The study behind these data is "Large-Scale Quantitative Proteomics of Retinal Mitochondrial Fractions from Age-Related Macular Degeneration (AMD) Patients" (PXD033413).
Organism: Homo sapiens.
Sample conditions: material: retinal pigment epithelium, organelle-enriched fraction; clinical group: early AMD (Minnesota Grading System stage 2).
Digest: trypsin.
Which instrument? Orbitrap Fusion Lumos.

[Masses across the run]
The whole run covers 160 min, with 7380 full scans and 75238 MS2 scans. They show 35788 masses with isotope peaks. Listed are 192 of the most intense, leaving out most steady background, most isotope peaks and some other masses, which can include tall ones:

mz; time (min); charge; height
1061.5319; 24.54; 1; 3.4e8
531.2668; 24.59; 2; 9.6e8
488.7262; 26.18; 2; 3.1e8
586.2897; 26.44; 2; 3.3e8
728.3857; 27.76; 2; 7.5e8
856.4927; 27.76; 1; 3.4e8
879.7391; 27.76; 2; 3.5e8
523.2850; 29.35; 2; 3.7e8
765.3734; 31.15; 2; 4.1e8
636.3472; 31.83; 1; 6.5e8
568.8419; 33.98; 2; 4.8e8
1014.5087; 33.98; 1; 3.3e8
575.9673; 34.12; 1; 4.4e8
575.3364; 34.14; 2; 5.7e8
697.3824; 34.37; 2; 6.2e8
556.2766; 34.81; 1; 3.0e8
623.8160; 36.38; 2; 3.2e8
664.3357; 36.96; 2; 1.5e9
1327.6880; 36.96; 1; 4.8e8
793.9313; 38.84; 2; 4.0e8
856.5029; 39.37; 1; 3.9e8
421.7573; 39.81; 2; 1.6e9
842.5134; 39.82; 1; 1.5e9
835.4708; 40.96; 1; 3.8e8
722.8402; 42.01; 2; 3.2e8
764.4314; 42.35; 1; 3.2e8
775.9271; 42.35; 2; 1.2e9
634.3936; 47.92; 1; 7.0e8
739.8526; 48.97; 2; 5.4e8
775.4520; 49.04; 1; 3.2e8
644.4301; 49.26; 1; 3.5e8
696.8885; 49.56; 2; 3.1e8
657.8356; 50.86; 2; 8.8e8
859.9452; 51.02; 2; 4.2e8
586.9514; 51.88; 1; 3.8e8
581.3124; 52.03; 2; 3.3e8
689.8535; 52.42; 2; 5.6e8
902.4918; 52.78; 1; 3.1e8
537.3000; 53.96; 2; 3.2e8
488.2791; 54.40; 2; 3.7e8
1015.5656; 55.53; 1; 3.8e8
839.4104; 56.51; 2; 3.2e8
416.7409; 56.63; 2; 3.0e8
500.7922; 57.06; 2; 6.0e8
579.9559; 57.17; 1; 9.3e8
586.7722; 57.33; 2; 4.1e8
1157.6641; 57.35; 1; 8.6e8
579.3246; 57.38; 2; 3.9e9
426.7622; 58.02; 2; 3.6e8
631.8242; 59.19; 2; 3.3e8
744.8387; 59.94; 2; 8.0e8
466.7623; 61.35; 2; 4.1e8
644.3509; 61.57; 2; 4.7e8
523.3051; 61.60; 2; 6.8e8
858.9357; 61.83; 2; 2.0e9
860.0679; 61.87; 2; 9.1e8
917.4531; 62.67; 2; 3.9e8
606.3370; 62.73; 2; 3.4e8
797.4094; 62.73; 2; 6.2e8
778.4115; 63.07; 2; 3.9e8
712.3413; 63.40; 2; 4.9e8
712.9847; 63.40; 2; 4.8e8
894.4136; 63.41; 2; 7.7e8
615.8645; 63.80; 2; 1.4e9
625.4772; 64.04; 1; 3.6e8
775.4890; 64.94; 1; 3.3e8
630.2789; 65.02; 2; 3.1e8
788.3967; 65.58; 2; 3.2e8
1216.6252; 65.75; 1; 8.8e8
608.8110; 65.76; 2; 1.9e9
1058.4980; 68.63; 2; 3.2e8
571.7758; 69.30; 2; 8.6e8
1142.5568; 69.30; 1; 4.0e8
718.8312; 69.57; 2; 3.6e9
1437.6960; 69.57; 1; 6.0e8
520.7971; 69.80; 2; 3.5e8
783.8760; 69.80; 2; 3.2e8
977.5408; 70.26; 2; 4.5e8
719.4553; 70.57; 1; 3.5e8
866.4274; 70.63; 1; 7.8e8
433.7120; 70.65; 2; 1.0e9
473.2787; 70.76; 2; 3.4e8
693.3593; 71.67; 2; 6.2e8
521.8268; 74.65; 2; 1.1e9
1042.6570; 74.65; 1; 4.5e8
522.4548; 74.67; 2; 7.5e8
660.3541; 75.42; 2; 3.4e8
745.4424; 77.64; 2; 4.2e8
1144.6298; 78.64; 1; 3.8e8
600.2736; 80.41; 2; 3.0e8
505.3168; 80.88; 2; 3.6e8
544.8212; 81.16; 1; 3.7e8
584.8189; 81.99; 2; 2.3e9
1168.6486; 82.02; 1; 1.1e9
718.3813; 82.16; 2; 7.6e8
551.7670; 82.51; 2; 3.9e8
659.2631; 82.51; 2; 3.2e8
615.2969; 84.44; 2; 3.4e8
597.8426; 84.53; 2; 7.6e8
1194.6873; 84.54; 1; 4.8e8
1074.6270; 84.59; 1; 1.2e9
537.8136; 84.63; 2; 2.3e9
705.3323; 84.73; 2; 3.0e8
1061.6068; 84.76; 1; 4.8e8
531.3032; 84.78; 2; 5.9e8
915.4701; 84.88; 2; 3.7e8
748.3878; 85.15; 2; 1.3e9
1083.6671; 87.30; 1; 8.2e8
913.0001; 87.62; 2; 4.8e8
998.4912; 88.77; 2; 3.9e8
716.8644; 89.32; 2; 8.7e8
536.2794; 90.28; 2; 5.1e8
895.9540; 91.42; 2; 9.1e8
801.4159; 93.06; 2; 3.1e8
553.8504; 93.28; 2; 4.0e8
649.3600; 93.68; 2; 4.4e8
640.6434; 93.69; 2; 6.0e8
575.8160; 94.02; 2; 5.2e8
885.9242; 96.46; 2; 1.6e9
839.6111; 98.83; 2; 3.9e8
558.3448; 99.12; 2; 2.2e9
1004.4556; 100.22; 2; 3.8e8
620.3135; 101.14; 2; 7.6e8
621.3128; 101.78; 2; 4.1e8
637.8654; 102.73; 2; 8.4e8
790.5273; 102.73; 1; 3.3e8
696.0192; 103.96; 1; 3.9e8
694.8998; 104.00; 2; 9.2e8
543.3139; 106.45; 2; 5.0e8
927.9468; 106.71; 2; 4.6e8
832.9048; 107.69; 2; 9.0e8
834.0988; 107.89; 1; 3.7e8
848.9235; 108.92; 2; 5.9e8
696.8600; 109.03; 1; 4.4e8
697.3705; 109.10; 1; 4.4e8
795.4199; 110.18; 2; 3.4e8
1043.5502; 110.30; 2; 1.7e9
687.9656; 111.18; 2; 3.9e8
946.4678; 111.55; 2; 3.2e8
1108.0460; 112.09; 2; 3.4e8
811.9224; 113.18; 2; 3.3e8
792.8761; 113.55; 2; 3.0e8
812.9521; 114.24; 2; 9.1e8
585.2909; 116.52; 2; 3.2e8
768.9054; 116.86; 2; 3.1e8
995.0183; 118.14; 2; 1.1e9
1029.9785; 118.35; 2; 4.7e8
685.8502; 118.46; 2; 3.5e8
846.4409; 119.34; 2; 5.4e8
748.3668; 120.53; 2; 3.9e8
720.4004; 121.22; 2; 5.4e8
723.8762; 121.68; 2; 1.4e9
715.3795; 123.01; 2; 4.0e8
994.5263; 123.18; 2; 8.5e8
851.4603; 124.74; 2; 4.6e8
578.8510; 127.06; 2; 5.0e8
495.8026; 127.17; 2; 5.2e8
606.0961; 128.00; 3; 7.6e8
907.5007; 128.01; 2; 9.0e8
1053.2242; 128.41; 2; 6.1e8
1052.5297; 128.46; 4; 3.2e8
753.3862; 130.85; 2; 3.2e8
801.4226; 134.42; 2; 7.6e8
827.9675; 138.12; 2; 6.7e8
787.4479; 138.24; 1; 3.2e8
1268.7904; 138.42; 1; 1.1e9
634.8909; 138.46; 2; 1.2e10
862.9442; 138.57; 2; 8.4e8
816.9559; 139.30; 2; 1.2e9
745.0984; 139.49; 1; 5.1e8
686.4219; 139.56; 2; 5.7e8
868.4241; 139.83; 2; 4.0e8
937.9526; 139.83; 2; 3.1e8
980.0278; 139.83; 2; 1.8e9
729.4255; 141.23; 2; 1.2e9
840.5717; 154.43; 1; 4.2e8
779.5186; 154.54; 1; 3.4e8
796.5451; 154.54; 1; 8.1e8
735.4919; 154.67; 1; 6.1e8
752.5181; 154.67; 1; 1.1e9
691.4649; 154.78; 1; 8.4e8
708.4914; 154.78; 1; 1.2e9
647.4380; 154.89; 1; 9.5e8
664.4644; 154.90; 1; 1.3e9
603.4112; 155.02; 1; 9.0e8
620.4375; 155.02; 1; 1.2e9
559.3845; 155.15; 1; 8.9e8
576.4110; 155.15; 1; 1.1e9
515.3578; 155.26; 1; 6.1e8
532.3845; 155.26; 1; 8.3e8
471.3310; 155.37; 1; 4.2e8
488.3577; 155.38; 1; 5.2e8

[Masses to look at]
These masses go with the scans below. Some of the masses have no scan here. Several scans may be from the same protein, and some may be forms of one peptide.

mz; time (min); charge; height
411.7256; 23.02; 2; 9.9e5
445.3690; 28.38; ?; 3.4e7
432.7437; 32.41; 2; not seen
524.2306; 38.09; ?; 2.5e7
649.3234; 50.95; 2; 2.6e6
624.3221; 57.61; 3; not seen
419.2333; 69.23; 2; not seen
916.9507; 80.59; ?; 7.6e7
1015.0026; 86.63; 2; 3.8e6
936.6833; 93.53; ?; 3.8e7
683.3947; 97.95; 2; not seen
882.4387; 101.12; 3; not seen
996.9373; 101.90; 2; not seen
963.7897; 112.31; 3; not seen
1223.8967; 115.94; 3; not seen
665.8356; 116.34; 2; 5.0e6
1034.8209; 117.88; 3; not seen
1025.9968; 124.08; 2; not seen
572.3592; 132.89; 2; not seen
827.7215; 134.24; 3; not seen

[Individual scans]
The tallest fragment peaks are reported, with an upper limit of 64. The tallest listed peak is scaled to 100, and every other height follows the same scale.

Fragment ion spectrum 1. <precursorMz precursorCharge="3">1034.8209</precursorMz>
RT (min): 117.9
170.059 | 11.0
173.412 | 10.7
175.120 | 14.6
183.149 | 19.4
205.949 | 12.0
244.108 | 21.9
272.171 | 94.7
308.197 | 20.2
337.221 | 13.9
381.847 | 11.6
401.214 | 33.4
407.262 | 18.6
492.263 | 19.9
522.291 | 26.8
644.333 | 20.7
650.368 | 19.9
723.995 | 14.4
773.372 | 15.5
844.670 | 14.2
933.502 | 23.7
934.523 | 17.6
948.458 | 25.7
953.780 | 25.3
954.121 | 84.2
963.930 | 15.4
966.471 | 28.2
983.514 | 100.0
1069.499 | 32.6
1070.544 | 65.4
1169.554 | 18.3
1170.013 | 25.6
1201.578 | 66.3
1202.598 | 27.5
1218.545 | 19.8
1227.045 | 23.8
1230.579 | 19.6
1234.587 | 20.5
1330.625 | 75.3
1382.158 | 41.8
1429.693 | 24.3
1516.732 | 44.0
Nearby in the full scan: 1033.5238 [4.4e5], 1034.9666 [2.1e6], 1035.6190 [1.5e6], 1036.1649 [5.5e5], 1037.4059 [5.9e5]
Best hit: WGPPLVDGGSPISC(cam)YSVEMSPIEKDEPR
Assignment confidence: high, 99%
Other contenders: none found
Explained peaks:
175.120: y1
244.108: b2
272.171: y2
308.197: internal PPL
401.214: y3
407.262: internal PPLV
492.263: y8^2
522.291: internal PPLVD
644.333: y5
650.368: b6
773.372: y6
948.458: b10-18
963.930: y16^2
966.471: b10
983.514: y8
1070.544: y9
1169.554: y21^2
1201.578: y10
1218.545: y22-17^2
1227.045: y22^2
1330.625: y11
1429.693: y12
1516.732: y13

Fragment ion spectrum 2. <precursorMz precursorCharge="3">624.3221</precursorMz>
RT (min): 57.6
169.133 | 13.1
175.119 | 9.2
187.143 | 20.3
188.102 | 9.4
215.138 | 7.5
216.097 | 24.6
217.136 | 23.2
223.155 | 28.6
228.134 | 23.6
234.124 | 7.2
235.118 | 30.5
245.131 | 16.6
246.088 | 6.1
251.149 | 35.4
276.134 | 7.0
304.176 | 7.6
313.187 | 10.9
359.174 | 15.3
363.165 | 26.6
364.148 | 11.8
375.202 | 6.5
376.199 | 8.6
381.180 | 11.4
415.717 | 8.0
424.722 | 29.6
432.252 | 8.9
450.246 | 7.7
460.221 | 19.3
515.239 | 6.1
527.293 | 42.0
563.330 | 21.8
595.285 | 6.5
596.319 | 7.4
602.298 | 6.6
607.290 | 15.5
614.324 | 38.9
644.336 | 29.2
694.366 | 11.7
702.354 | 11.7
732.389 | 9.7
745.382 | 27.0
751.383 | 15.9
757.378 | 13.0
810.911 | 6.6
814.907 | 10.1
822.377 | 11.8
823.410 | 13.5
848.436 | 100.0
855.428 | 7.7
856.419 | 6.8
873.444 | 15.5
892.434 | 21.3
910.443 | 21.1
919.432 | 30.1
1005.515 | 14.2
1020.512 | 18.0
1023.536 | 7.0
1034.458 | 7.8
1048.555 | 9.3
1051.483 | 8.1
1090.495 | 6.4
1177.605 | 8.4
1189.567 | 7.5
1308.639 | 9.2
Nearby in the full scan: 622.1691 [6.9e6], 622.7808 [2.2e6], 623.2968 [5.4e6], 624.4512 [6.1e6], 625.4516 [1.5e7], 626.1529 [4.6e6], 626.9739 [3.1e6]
Best hit: HLAQLMESIPHSPGPTR
Assignment confidence: high, 99%
Other contenders: none found
Explained peaks:
175.119: y1
217.136: internal LM-28
223.155: a2
235.118: internal PH
245.131: internal LM
251.149: b2
304.176: b3-18
313.187: internal LAQ
376.199: y7^2
415.717: y8-18^2
424.722: y8^2
450.246: b4
527.293: y5
563.330: b5
596.319: y6-18
614.324: y6
694.366: b6
702.354: y13-18^2
751.383: y7
810.911: y15^2
823.410: b7
848.436: y8
892.434: b8-18
910.443: b8
1005.515: b9-18
1023.536: b9
1048.555: y10
1177.605: y11
1308.639: y12

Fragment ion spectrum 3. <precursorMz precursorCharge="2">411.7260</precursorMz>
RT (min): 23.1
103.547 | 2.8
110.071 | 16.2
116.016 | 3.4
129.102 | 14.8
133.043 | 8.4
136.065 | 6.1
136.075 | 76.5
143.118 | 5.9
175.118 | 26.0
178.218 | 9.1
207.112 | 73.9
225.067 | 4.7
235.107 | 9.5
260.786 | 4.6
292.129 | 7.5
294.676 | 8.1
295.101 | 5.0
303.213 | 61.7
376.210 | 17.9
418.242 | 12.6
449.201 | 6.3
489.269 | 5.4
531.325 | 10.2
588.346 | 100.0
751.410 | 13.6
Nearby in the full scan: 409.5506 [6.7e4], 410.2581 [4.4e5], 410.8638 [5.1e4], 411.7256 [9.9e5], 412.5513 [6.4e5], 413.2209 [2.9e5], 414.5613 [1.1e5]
Best hit: AYTPSKR
Assignment confidence: fairly high, 85%
Other contenders: other [very low, 15%]
Explained peaks:
136.075: immonium Y
175.118: y1
207.112: a2
235.107: b2
294.676: y5^2
303.213: y2
376.210: y6^2
449.201: internal YTPS
588.346: y5
751.410: y6

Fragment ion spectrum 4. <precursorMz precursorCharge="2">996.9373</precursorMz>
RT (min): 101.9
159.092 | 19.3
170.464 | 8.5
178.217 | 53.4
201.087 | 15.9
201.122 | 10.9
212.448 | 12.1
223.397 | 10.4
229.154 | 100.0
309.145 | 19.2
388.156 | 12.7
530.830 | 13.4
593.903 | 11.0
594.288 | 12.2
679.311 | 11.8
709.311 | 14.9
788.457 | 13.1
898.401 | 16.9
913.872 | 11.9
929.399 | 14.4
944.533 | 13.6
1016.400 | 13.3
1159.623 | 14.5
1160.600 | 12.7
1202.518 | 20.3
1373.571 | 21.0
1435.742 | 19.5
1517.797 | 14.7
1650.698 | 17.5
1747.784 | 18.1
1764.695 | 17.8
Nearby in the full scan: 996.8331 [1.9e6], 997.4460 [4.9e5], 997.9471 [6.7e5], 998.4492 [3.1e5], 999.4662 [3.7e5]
Best hit: LLDDHDYGSWGNYNNPL
Assignment confidence: fairly high, 90%
Other contenders: none found
Explained peaks:
159.092: immonium W
229.154: y2
594.288: b5
709.311: b6
929.399: b8
1202.518: b10
1373.571: b12
1650.698: b14
1764.695: b15

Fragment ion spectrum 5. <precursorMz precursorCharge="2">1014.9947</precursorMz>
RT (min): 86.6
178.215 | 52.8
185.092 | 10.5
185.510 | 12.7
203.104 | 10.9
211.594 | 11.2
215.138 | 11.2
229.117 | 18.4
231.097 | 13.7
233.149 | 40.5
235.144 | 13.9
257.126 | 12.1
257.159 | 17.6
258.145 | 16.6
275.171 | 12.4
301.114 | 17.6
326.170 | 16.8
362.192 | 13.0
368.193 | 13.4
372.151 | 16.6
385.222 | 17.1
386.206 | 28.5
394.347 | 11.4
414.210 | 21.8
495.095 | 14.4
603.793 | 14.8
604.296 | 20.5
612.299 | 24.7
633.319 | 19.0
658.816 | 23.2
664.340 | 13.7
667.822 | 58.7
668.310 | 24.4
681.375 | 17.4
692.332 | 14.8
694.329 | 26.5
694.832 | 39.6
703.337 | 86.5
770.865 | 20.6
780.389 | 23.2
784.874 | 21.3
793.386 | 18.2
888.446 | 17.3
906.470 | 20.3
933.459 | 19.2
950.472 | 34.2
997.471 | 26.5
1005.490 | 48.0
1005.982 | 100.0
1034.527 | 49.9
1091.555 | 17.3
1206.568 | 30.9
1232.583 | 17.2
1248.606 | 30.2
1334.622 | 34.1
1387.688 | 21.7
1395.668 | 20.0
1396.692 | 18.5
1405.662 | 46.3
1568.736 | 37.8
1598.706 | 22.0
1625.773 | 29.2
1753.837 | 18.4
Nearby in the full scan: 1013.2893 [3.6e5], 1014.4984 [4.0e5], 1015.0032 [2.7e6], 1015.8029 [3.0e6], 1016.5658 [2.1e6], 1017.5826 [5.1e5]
Best hit: TPLDQHTLQGDQAYVETI
Assignment confidence: high, 99%
Other contenders: none found
Explained peaks:
203.104: internal ET-28
215.138: y2-18
229.117: internal LD
231.097: internal ET
233.149: y2
301.114: internal QGD
326.170: internal PLD
362.192: y3
372.151: internal GDQA
603.793: b11^2
604.296: b11^2 isotope
658.816: b12-18^2
664.340: a6
667.822: b12^2
692.332: b6
694.329: b13-18^2
694.832: b13-17^2
703.337: b13^2
784.874: b14^2
793.386: b7
888.446: b8-18
906.470: b8
1005.982: p-18^2
1034.527: b9
1091.555: b10
1206.568: b11
1334.622: b12
1387.688: b13-18
1405.662: b13
1568.736: b14

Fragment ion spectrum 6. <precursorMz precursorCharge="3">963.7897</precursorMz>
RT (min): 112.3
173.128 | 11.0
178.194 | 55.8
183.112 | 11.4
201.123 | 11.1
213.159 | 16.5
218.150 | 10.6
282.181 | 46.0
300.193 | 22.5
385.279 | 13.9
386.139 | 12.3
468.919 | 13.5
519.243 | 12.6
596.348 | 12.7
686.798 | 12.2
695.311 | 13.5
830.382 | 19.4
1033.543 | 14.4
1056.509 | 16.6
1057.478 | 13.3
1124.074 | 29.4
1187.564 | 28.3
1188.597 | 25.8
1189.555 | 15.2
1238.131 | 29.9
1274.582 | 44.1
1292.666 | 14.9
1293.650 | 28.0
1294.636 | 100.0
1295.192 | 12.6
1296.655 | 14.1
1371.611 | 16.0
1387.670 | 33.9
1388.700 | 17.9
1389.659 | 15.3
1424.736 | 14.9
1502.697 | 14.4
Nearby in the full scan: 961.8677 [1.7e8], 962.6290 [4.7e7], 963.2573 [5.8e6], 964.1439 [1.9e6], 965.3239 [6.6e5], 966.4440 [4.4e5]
Best hit: DKDGDVTVTNDGATILSMMDVDHQIAK
Assignment confidence: fairly high, 90%
Other contenders: none found
Explained peaks:
201.123: y2-17
218.150: y2
282.181: internal VTV-18
300.193: internal VTV
596.348: y5
686.798: b14-17^2
695.311: b14^2
830.382: b8
1056.509: y9
1187.564: y10
1274.582: y11
1371.611: b14-18
1387.670: y12
1502.697: b15

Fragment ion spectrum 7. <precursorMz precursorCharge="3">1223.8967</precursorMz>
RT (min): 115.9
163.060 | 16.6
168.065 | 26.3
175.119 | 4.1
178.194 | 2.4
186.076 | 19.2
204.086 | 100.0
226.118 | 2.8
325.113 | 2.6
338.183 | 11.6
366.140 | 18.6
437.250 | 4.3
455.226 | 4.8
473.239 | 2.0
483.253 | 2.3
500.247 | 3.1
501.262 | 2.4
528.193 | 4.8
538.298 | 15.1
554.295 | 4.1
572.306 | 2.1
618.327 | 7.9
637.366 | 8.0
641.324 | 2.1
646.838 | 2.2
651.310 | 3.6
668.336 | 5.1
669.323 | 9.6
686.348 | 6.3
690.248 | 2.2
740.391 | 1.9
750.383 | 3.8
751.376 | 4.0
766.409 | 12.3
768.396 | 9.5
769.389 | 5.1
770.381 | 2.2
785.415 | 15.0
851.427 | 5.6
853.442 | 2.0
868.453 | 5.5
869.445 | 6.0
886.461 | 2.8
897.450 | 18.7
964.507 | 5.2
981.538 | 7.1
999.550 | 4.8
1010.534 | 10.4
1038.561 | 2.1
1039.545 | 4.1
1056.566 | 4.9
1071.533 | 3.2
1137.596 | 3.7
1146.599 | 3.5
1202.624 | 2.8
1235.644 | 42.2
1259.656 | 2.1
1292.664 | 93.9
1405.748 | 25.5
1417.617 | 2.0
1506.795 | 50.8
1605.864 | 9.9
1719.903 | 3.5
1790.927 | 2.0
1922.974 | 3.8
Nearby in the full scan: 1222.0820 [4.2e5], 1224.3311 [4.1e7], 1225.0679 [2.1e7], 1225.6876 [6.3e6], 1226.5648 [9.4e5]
Best hit: unassigned

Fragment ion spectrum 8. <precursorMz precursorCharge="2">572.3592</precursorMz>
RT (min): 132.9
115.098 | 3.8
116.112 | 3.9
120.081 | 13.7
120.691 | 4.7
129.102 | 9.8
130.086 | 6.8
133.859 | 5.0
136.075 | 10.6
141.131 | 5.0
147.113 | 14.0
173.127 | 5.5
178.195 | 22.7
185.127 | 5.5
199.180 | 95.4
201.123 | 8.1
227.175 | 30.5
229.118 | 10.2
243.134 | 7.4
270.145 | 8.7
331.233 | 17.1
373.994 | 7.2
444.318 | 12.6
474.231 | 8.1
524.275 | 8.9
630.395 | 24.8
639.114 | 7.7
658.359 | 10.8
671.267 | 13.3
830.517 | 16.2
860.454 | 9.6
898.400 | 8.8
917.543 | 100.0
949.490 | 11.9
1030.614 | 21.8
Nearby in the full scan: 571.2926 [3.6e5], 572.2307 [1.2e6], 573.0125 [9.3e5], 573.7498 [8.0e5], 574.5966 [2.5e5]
Best hit: LLSSLWLALK
Assignment confidence: high, 99%
Other contenders: none found
Explained peaks:
129.102: y1-18
130.086: y1-17
147.113: y1
173.127: internal LS-28
185.127: internal LA
199.180: a2
201.123: internal LS
227.175: b2
331.233: y3
444.318: y4
474.231: internal SSLW
630.395: y5
830.517: y7
917.543: y8

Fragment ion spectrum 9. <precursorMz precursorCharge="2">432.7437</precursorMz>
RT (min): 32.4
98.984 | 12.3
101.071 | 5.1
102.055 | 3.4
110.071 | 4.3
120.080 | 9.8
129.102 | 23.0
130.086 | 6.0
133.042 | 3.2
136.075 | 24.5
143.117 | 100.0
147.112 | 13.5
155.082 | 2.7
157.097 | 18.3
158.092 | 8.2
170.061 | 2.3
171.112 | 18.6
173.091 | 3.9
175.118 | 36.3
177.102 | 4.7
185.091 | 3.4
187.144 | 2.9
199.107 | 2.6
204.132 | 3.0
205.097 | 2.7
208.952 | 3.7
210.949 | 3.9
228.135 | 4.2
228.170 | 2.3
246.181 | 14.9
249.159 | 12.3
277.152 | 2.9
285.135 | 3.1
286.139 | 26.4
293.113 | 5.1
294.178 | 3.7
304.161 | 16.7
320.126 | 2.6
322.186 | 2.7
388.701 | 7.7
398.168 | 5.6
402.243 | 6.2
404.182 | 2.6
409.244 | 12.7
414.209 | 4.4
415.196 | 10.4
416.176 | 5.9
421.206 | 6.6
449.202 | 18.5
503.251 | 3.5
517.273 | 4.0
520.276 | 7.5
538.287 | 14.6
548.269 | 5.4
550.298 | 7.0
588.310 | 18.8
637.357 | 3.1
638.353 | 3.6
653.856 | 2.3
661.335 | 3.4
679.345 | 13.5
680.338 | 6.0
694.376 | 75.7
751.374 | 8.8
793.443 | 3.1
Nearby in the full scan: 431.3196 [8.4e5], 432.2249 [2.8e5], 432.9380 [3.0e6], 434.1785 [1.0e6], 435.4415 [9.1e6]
Best hit: AVGVEYVK
Assignment confidence: high, 99%
Other contenders: none found
Explained peaks:
102.055: immonium E
129.102: y1-18
130.086: y1-17
136.075: immonium Y
143.117: a2
147.112: y1
157.097: internal VG
171.112: b2
228.135: b3
228.170: y2-18
246.181: y2
286.139: internal GVE
293.113: internal EY
409.244: y3
449.202: internal GVEY
520.276: y4-18
538.287: y4
637.357: y5
694.376: y6
793.443: y7

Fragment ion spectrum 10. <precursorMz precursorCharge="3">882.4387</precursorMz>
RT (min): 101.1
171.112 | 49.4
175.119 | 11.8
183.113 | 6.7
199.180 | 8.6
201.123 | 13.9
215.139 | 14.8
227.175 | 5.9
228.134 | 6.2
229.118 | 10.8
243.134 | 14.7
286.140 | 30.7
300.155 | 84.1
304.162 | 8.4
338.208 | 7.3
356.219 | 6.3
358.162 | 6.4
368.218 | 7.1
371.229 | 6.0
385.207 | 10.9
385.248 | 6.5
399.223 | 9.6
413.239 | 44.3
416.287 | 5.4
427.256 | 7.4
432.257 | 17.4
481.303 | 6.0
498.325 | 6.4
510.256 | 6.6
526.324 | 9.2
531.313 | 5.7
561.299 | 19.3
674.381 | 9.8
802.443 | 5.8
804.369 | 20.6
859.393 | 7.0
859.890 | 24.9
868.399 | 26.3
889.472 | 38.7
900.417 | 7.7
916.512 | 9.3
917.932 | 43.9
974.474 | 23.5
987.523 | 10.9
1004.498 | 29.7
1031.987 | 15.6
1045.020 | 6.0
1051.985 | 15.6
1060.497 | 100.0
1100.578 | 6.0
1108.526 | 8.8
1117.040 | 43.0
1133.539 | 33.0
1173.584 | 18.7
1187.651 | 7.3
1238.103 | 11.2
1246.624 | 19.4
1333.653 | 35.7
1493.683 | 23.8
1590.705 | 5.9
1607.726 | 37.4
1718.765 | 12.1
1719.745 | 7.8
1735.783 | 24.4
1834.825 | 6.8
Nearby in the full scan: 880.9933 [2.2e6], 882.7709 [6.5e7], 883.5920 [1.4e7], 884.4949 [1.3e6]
Best hit: AVELLGDIVQNC(cam)SLEDSQIEKER
Assignment confidence: high, 99%
Other contenders: none found
Explained peaks:
171.112: b2
175.119: y1
183.113: internal SL-18
199.180: internal LL-28
201.123: internal SL
215.139: internal EL-28
227.175: internal LL
228.134: internal VQ
229.118: internal VE
243.134: internal EL
286.140: internal LGD
300.155: b3
304.162: y2
338.208: internal ELL-18
356.219: internal ELL
358.162: internal LED
371.229: internal IEK
385.207: internal GDIV
399.223: internal LLGD
413.239: b4
432.257: y3
498.325: a5
526.324: b5
561.299: y4
674.381: y5
802.443: y6
804.369: y13^2
859.393: y14-18^2
859.890: y14-17^2
868.399: y14^2
889.472: y7
917.932: y15^2
974.474: y16^2
1004.498: y8
1031.987: y17^2
1051.985: y18-17^2
1060.497: y18^2
1108.526: y19-17^2
1117.040: y19^2
1133.539: y9
1173.584: y20^2
1238.103: y21^2
1246.624: y10
1333.653: y11
1493.683: y12
1590.705: y13-17
1607.726: y13
1718.765: y14-17
1735.783: y14

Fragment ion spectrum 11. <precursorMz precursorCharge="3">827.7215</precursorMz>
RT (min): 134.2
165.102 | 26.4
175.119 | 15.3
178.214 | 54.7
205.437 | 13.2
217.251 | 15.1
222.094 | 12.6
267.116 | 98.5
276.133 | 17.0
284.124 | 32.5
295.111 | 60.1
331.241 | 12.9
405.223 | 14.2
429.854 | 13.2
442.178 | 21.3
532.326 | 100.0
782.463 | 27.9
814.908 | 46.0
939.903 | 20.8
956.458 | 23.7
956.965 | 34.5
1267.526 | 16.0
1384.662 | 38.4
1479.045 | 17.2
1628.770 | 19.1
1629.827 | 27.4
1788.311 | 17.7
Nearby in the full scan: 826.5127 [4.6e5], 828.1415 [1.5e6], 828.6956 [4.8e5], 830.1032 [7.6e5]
Best hit: MYFQPGEPFGSVEDDHIPFLR
Assignment confidence: fairly high, 90%
Other contenders: none found
Explained peaks:
175.119: y1
267.116: a2
276.133: internal FQ
284.124: internal PGE
295.111: b2
442.178: b3
532.326: y4
782.463: y6
814.908: y14^2
956.458: y17^2
956.965: y17^2 isotope
1384.662: y12

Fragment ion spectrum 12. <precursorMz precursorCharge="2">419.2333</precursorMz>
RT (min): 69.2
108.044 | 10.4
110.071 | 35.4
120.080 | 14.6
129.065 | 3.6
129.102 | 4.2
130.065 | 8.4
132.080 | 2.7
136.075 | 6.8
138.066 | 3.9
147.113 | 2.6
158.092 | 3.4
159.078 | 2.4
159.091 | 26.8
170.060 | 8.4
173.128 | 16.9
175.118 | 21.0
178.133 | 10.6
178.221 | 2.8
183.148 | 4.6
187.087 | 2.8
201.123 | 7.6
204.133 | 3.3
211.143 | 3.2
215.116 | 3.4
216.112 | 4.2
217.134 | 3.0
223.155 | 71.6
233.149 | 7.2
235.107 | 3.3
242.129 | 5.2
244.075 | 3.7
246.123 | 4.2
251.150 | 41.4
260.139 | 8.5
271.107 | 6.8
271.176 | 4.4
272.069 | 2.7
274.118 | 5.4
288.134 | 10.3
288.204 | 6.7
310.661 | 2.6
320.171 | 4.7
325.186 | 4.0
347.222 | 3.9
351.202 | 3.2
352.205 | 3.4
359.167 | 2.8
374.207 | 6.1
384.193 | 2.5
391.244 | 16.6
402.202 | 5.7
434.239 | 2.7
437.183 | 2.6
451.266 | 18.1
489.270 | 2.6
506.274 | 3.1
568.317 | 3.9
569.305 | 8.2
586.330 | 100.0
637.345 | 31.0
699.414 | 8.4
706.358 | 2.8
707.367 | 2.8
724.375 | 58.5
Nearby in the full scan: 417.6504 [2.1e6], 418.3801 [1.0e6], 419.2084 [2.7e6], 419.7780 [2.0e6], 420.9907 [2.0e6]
Best hit: unassigned

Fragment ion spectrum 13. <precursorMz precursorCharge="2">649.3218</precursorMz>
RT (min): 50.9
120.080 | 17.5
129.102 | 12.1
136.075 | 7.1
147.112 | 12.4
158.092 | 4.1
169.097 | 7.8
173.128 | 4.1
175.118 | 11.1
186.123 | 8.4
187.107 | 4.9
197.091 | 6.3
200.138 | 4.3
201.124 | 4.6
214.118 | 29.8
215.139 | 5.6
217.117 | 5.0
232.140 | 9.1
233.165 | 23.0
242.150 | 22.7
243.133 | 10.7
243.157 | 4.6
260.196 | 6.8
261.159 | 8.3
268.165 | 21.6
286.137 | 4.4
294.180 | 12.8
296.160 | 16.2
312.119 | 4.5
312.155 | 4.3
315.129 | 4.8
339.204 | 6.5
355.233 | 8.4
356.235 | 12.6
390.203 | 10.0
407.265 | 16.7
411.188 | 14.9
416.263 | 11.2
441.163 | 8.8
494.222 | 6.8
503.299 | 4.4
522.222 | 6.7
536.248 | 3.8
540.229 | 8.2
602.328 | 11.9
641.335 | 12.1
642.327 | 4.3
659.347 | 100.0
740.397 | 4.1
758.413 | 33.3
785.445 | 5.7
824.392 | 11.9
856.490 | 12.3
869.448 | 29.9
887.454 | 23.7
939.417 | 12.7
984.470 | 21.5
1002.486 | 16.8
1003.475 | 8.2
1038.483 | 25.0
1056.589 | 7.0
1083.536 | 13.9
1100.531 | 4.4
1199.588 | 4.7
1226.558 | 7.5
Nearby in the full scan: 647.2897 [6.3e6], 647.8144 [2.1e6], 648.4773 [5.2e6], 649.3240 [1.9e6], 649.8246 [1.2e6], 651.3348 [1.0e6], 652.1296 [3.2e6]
Best hit: VN(-nh3)VDEVGGEALGR
Assignment confidence: low, 50%
Other contenders: other [low, 50%]
Explained peaks:
158.092: y1-17
169.097: a2
175.118: y1
197.091: b2
214.118: internal VGG
232.140: y2
242.150: internal ALG
268.165: a3
296.160: b3
312.119: internal N(-nh3)VD
315.129: internal GGEA
411.188: b4
416.263: y4
441.163: internal N(-nh3)VDE
522.222: b5-18
540.229: b5
602.328: y6
641.335: y7-18
642.327: y7-17
659.347: y7
740.397: y8-18
758.413: y8
869.448: y9-18
887.454: y9
984.470: y10-18
1002.486: y10
1083.536: y11-18

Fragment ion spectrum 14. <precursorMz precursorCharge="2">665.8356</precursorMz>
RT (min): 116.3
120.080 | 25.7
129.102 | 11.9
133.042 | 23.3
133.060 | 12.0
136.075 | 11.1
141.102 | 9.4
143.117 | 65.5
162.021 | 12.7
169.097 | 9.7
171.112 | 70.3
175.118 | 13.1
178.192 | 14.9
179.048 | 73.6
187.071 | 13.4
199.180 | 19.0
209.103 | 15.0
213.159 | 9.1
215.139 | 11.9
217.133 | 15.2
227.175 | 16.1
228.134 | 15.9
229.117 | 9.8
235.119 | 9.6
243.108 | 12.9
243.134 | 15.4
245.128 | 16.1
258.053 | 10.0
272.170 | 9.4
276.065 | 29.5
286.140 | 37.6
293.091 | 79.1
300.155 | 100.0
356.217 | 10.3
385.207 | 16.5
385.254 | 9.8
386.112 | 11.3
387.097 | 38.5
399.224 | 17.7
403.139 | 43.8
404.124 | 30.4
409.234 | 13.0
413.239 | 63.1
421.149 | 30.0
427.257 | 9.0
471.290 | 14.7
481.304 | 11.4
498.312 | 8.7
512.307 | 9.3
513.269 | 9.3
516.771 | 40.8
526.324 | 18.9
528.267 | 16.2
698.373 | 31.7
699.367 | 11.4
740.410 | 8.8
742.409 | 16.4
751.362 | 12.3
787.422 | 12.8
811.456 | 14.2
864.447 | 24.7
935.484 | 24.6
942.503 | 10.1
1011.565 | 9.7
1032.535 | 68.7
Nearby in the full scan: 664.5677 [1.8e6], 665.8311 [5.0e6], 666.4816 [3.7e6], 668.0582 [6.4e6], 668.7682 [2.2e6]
Against scan 10, the neutral mass is about 1314.64 Da lighter. The peaks in common include scan 10's b2, b3, b4 and b5. Shifted by that mass: scan 10's y12 to 179.048 (y1 here), y13 to 293.091 (y2 here), y14 to 421.149 (y3 here).
Best hit: AVELLGDIVQNC(cam)
Assignment confidence: high, 99%
Other contenders: none found
Explained peaks:
133.042: immonium C(cam)
143.117: a2
171.112: b2
179.048: y1
199.180: internal LL-28
213.159: internal IV
215.139: internal EL-28
227.175: internal LL
228.134: internal VQ
229.117: internal VE
243.108: internal QN
243.134: internal EL
276.065: y2-17
286.140: internal LGD
293.091: y2
300.155: b3
356.217: internal ELL
385.207: internal GDIV
399.224: internal LLGD
403.139: y3-18
404.124: y3-17
413.239: b4
421.149: y3
526.324: b5
698.373: b7
811.456: b8

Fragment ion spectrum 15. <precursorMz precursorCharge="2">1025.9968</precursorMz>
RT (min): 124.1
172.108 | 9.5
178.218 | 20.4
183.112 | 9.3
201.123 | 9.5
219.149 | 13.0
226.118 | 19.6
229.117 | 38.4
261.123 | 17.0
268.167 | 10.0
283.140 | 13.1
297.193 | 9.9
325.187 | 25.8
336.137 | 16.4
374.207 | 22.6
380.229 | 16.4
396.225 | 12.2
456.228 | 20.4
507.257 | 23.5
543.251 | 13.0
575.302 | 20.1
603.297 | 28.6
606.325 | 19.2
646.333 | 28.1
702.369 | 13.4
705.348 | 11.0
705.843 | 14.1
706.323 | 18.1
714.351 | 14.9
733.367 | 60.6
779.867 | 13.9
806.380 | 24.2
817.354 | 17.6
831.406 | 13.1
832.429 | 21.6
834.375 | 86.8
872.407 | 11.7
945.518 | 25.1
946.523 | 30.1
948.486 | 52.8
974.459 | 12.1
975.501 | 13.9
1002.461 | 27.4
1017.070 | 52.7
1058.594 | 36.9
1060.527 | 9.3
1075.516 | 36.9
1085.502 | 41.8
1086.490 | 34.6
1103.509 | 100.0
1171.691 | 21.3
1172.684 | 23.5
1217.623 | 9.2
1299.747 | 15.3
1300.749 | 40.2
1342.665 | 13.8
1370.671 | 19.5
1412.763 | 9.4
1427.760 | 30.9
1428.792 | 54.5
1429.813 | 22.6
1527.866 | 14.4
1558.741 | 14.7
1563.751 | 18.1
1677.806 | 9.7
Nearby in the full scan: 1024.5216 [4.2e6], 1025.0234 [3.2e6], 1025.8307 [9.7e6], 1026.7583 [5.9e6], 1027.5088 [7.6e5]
Best hit: QREEYQPATPGLGMFVEV
Assignment confidence: fairly high, 90%
Other contenders: none found
Explained peaks:
229.117: y2-18
268.167: internal PGL
325.187: internal PGLG
336.137: internal GMF
456.228: internal PGLGM
543.251: b4
603.297: internal PGLGMF
705.348: b13-18^2
705.843: b13-17^2
706.323: b5
714.351: b13^2
779.867: b14^2
806.380: a6
817.354: b6-17
834.375: b6
948.486: y9
1002.461: b8
1075.516: a9
1085.502: b9-18
1086.490: b9-17
1103.509: b9
1217.623: y12
1370.671: b12
1558.741: b14

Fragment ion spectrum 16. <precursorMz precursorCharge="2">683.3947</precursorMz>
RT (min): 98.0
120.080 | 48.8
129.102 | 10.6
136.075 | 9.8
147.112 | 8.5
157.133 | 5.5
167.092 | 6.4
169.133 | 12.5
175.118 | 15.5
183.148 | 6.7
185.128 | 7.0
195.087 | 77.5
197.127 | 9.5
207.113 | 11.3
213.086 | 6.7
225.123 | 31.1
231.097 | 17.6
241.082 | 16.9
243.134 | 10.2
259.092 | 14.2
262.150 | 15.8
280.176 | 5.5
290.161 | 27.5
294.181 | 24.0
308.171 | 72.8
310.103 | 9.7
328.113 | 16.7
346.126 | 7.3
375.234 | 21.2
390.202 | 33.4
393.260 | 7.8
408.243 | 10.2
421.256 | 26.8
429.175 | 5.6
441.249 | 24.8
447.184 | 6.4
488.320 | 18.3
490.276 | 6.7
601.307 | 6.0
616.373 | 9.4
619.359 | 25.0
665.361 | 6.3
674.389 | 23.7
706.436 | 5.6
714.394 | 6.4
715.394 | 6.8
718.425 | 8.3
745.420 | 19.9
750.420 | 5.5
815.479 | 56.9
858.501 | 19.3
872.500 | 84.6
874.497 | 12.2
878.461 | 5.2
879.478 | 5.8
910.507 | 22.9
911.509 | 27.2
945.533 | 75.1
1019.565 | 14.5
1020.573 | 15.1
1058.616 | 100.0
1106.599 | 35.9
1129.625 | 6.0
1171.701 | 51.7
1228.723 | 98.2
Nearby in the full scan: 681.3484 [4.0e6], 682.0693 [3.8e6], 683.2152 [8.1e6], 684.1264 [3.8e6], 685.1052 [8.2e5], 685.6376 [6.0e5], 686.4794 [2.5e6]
Best hit: HGILSIEQLISR
Assignment confidence: high, 99%
Other contenders: none found
Explained peaks:
167.092: a2
175.118: y1
195.087: b2
225.123: internal IE-18
243.134: internal IE
262.150: y2
280.176: a3
290.161: b3-18
308.171: b3
375.234: y3
393.260: a4
421.256: b4
488.320: y4
490.276: b5-18
616.373: y5
674.389: p-18^2
745.420: y6
750.420: b7
858.501: y7
945.533: y8
1058.616: y9
1171.701: y10
1228.723: y11

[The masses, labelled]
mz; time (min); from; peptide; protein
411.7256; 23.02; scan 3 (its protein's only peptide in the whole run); AYTPSKR; PHIP (rests on one peptide)
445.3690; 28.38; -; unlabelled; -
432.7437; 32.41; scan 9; AVGVEYVK; CHDH
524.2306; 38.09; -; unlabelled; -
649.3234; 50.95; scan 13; VN(-nh3)VDEVGGEALGR (uncertain); HBB (or a close relative), if the peptide is right
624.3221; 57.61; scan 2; HLAQLMESIPHSPGPTR; QPCTL
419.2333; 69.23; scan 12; unlabelled; -
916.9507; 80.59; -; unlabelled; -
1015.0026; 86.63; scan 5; TPLDQHTLQGDQAYVETI; SEL1L3
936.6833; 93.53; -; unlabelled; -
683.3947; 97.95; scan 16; HGILSIEQLISR; GPR89A
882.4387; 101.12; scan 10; AVELLGDIVQNC(cam)SLEDSQIEKER; UQCRC1
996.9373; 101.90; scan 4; LLDDHDYGSWGNYNNPL; PARM1
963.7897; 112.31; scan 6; DKDGDVTVTNDGATILSMMDVDHQIAK; CCT5
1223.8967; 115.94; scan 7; unlabelled; -
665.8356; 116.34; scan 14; AVELLGDIVQNC(cam); UQCRC1
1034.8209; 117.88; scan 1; WGPPLVDGGSPISC(cam)YSVEMSPIEKDEPR; FNDC3A
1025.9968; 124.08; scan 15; QREEYQPATPGLGMFVEV; TMED9
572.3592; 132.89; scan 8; LLSSLWLALK; PGAP1
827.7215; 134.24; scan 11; MYFQPGEPFGSVEDDHIPFLR; QPCTL

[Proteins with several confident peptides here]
- Scans 2 and 11: 2 peptides of Glutaminyl-peptide cyclotransferase-like protein (QPCTL, Q9NXS2). These scans cover residues 242-258 and 313-333 of its 382 residues.
- Scans 10 and 14: 2 peptides of Cytochrome b-c1 complex subunit 1, mitochondrial (UQCRC1, P31930). These scans cover residues 143-165 of its 480 residues.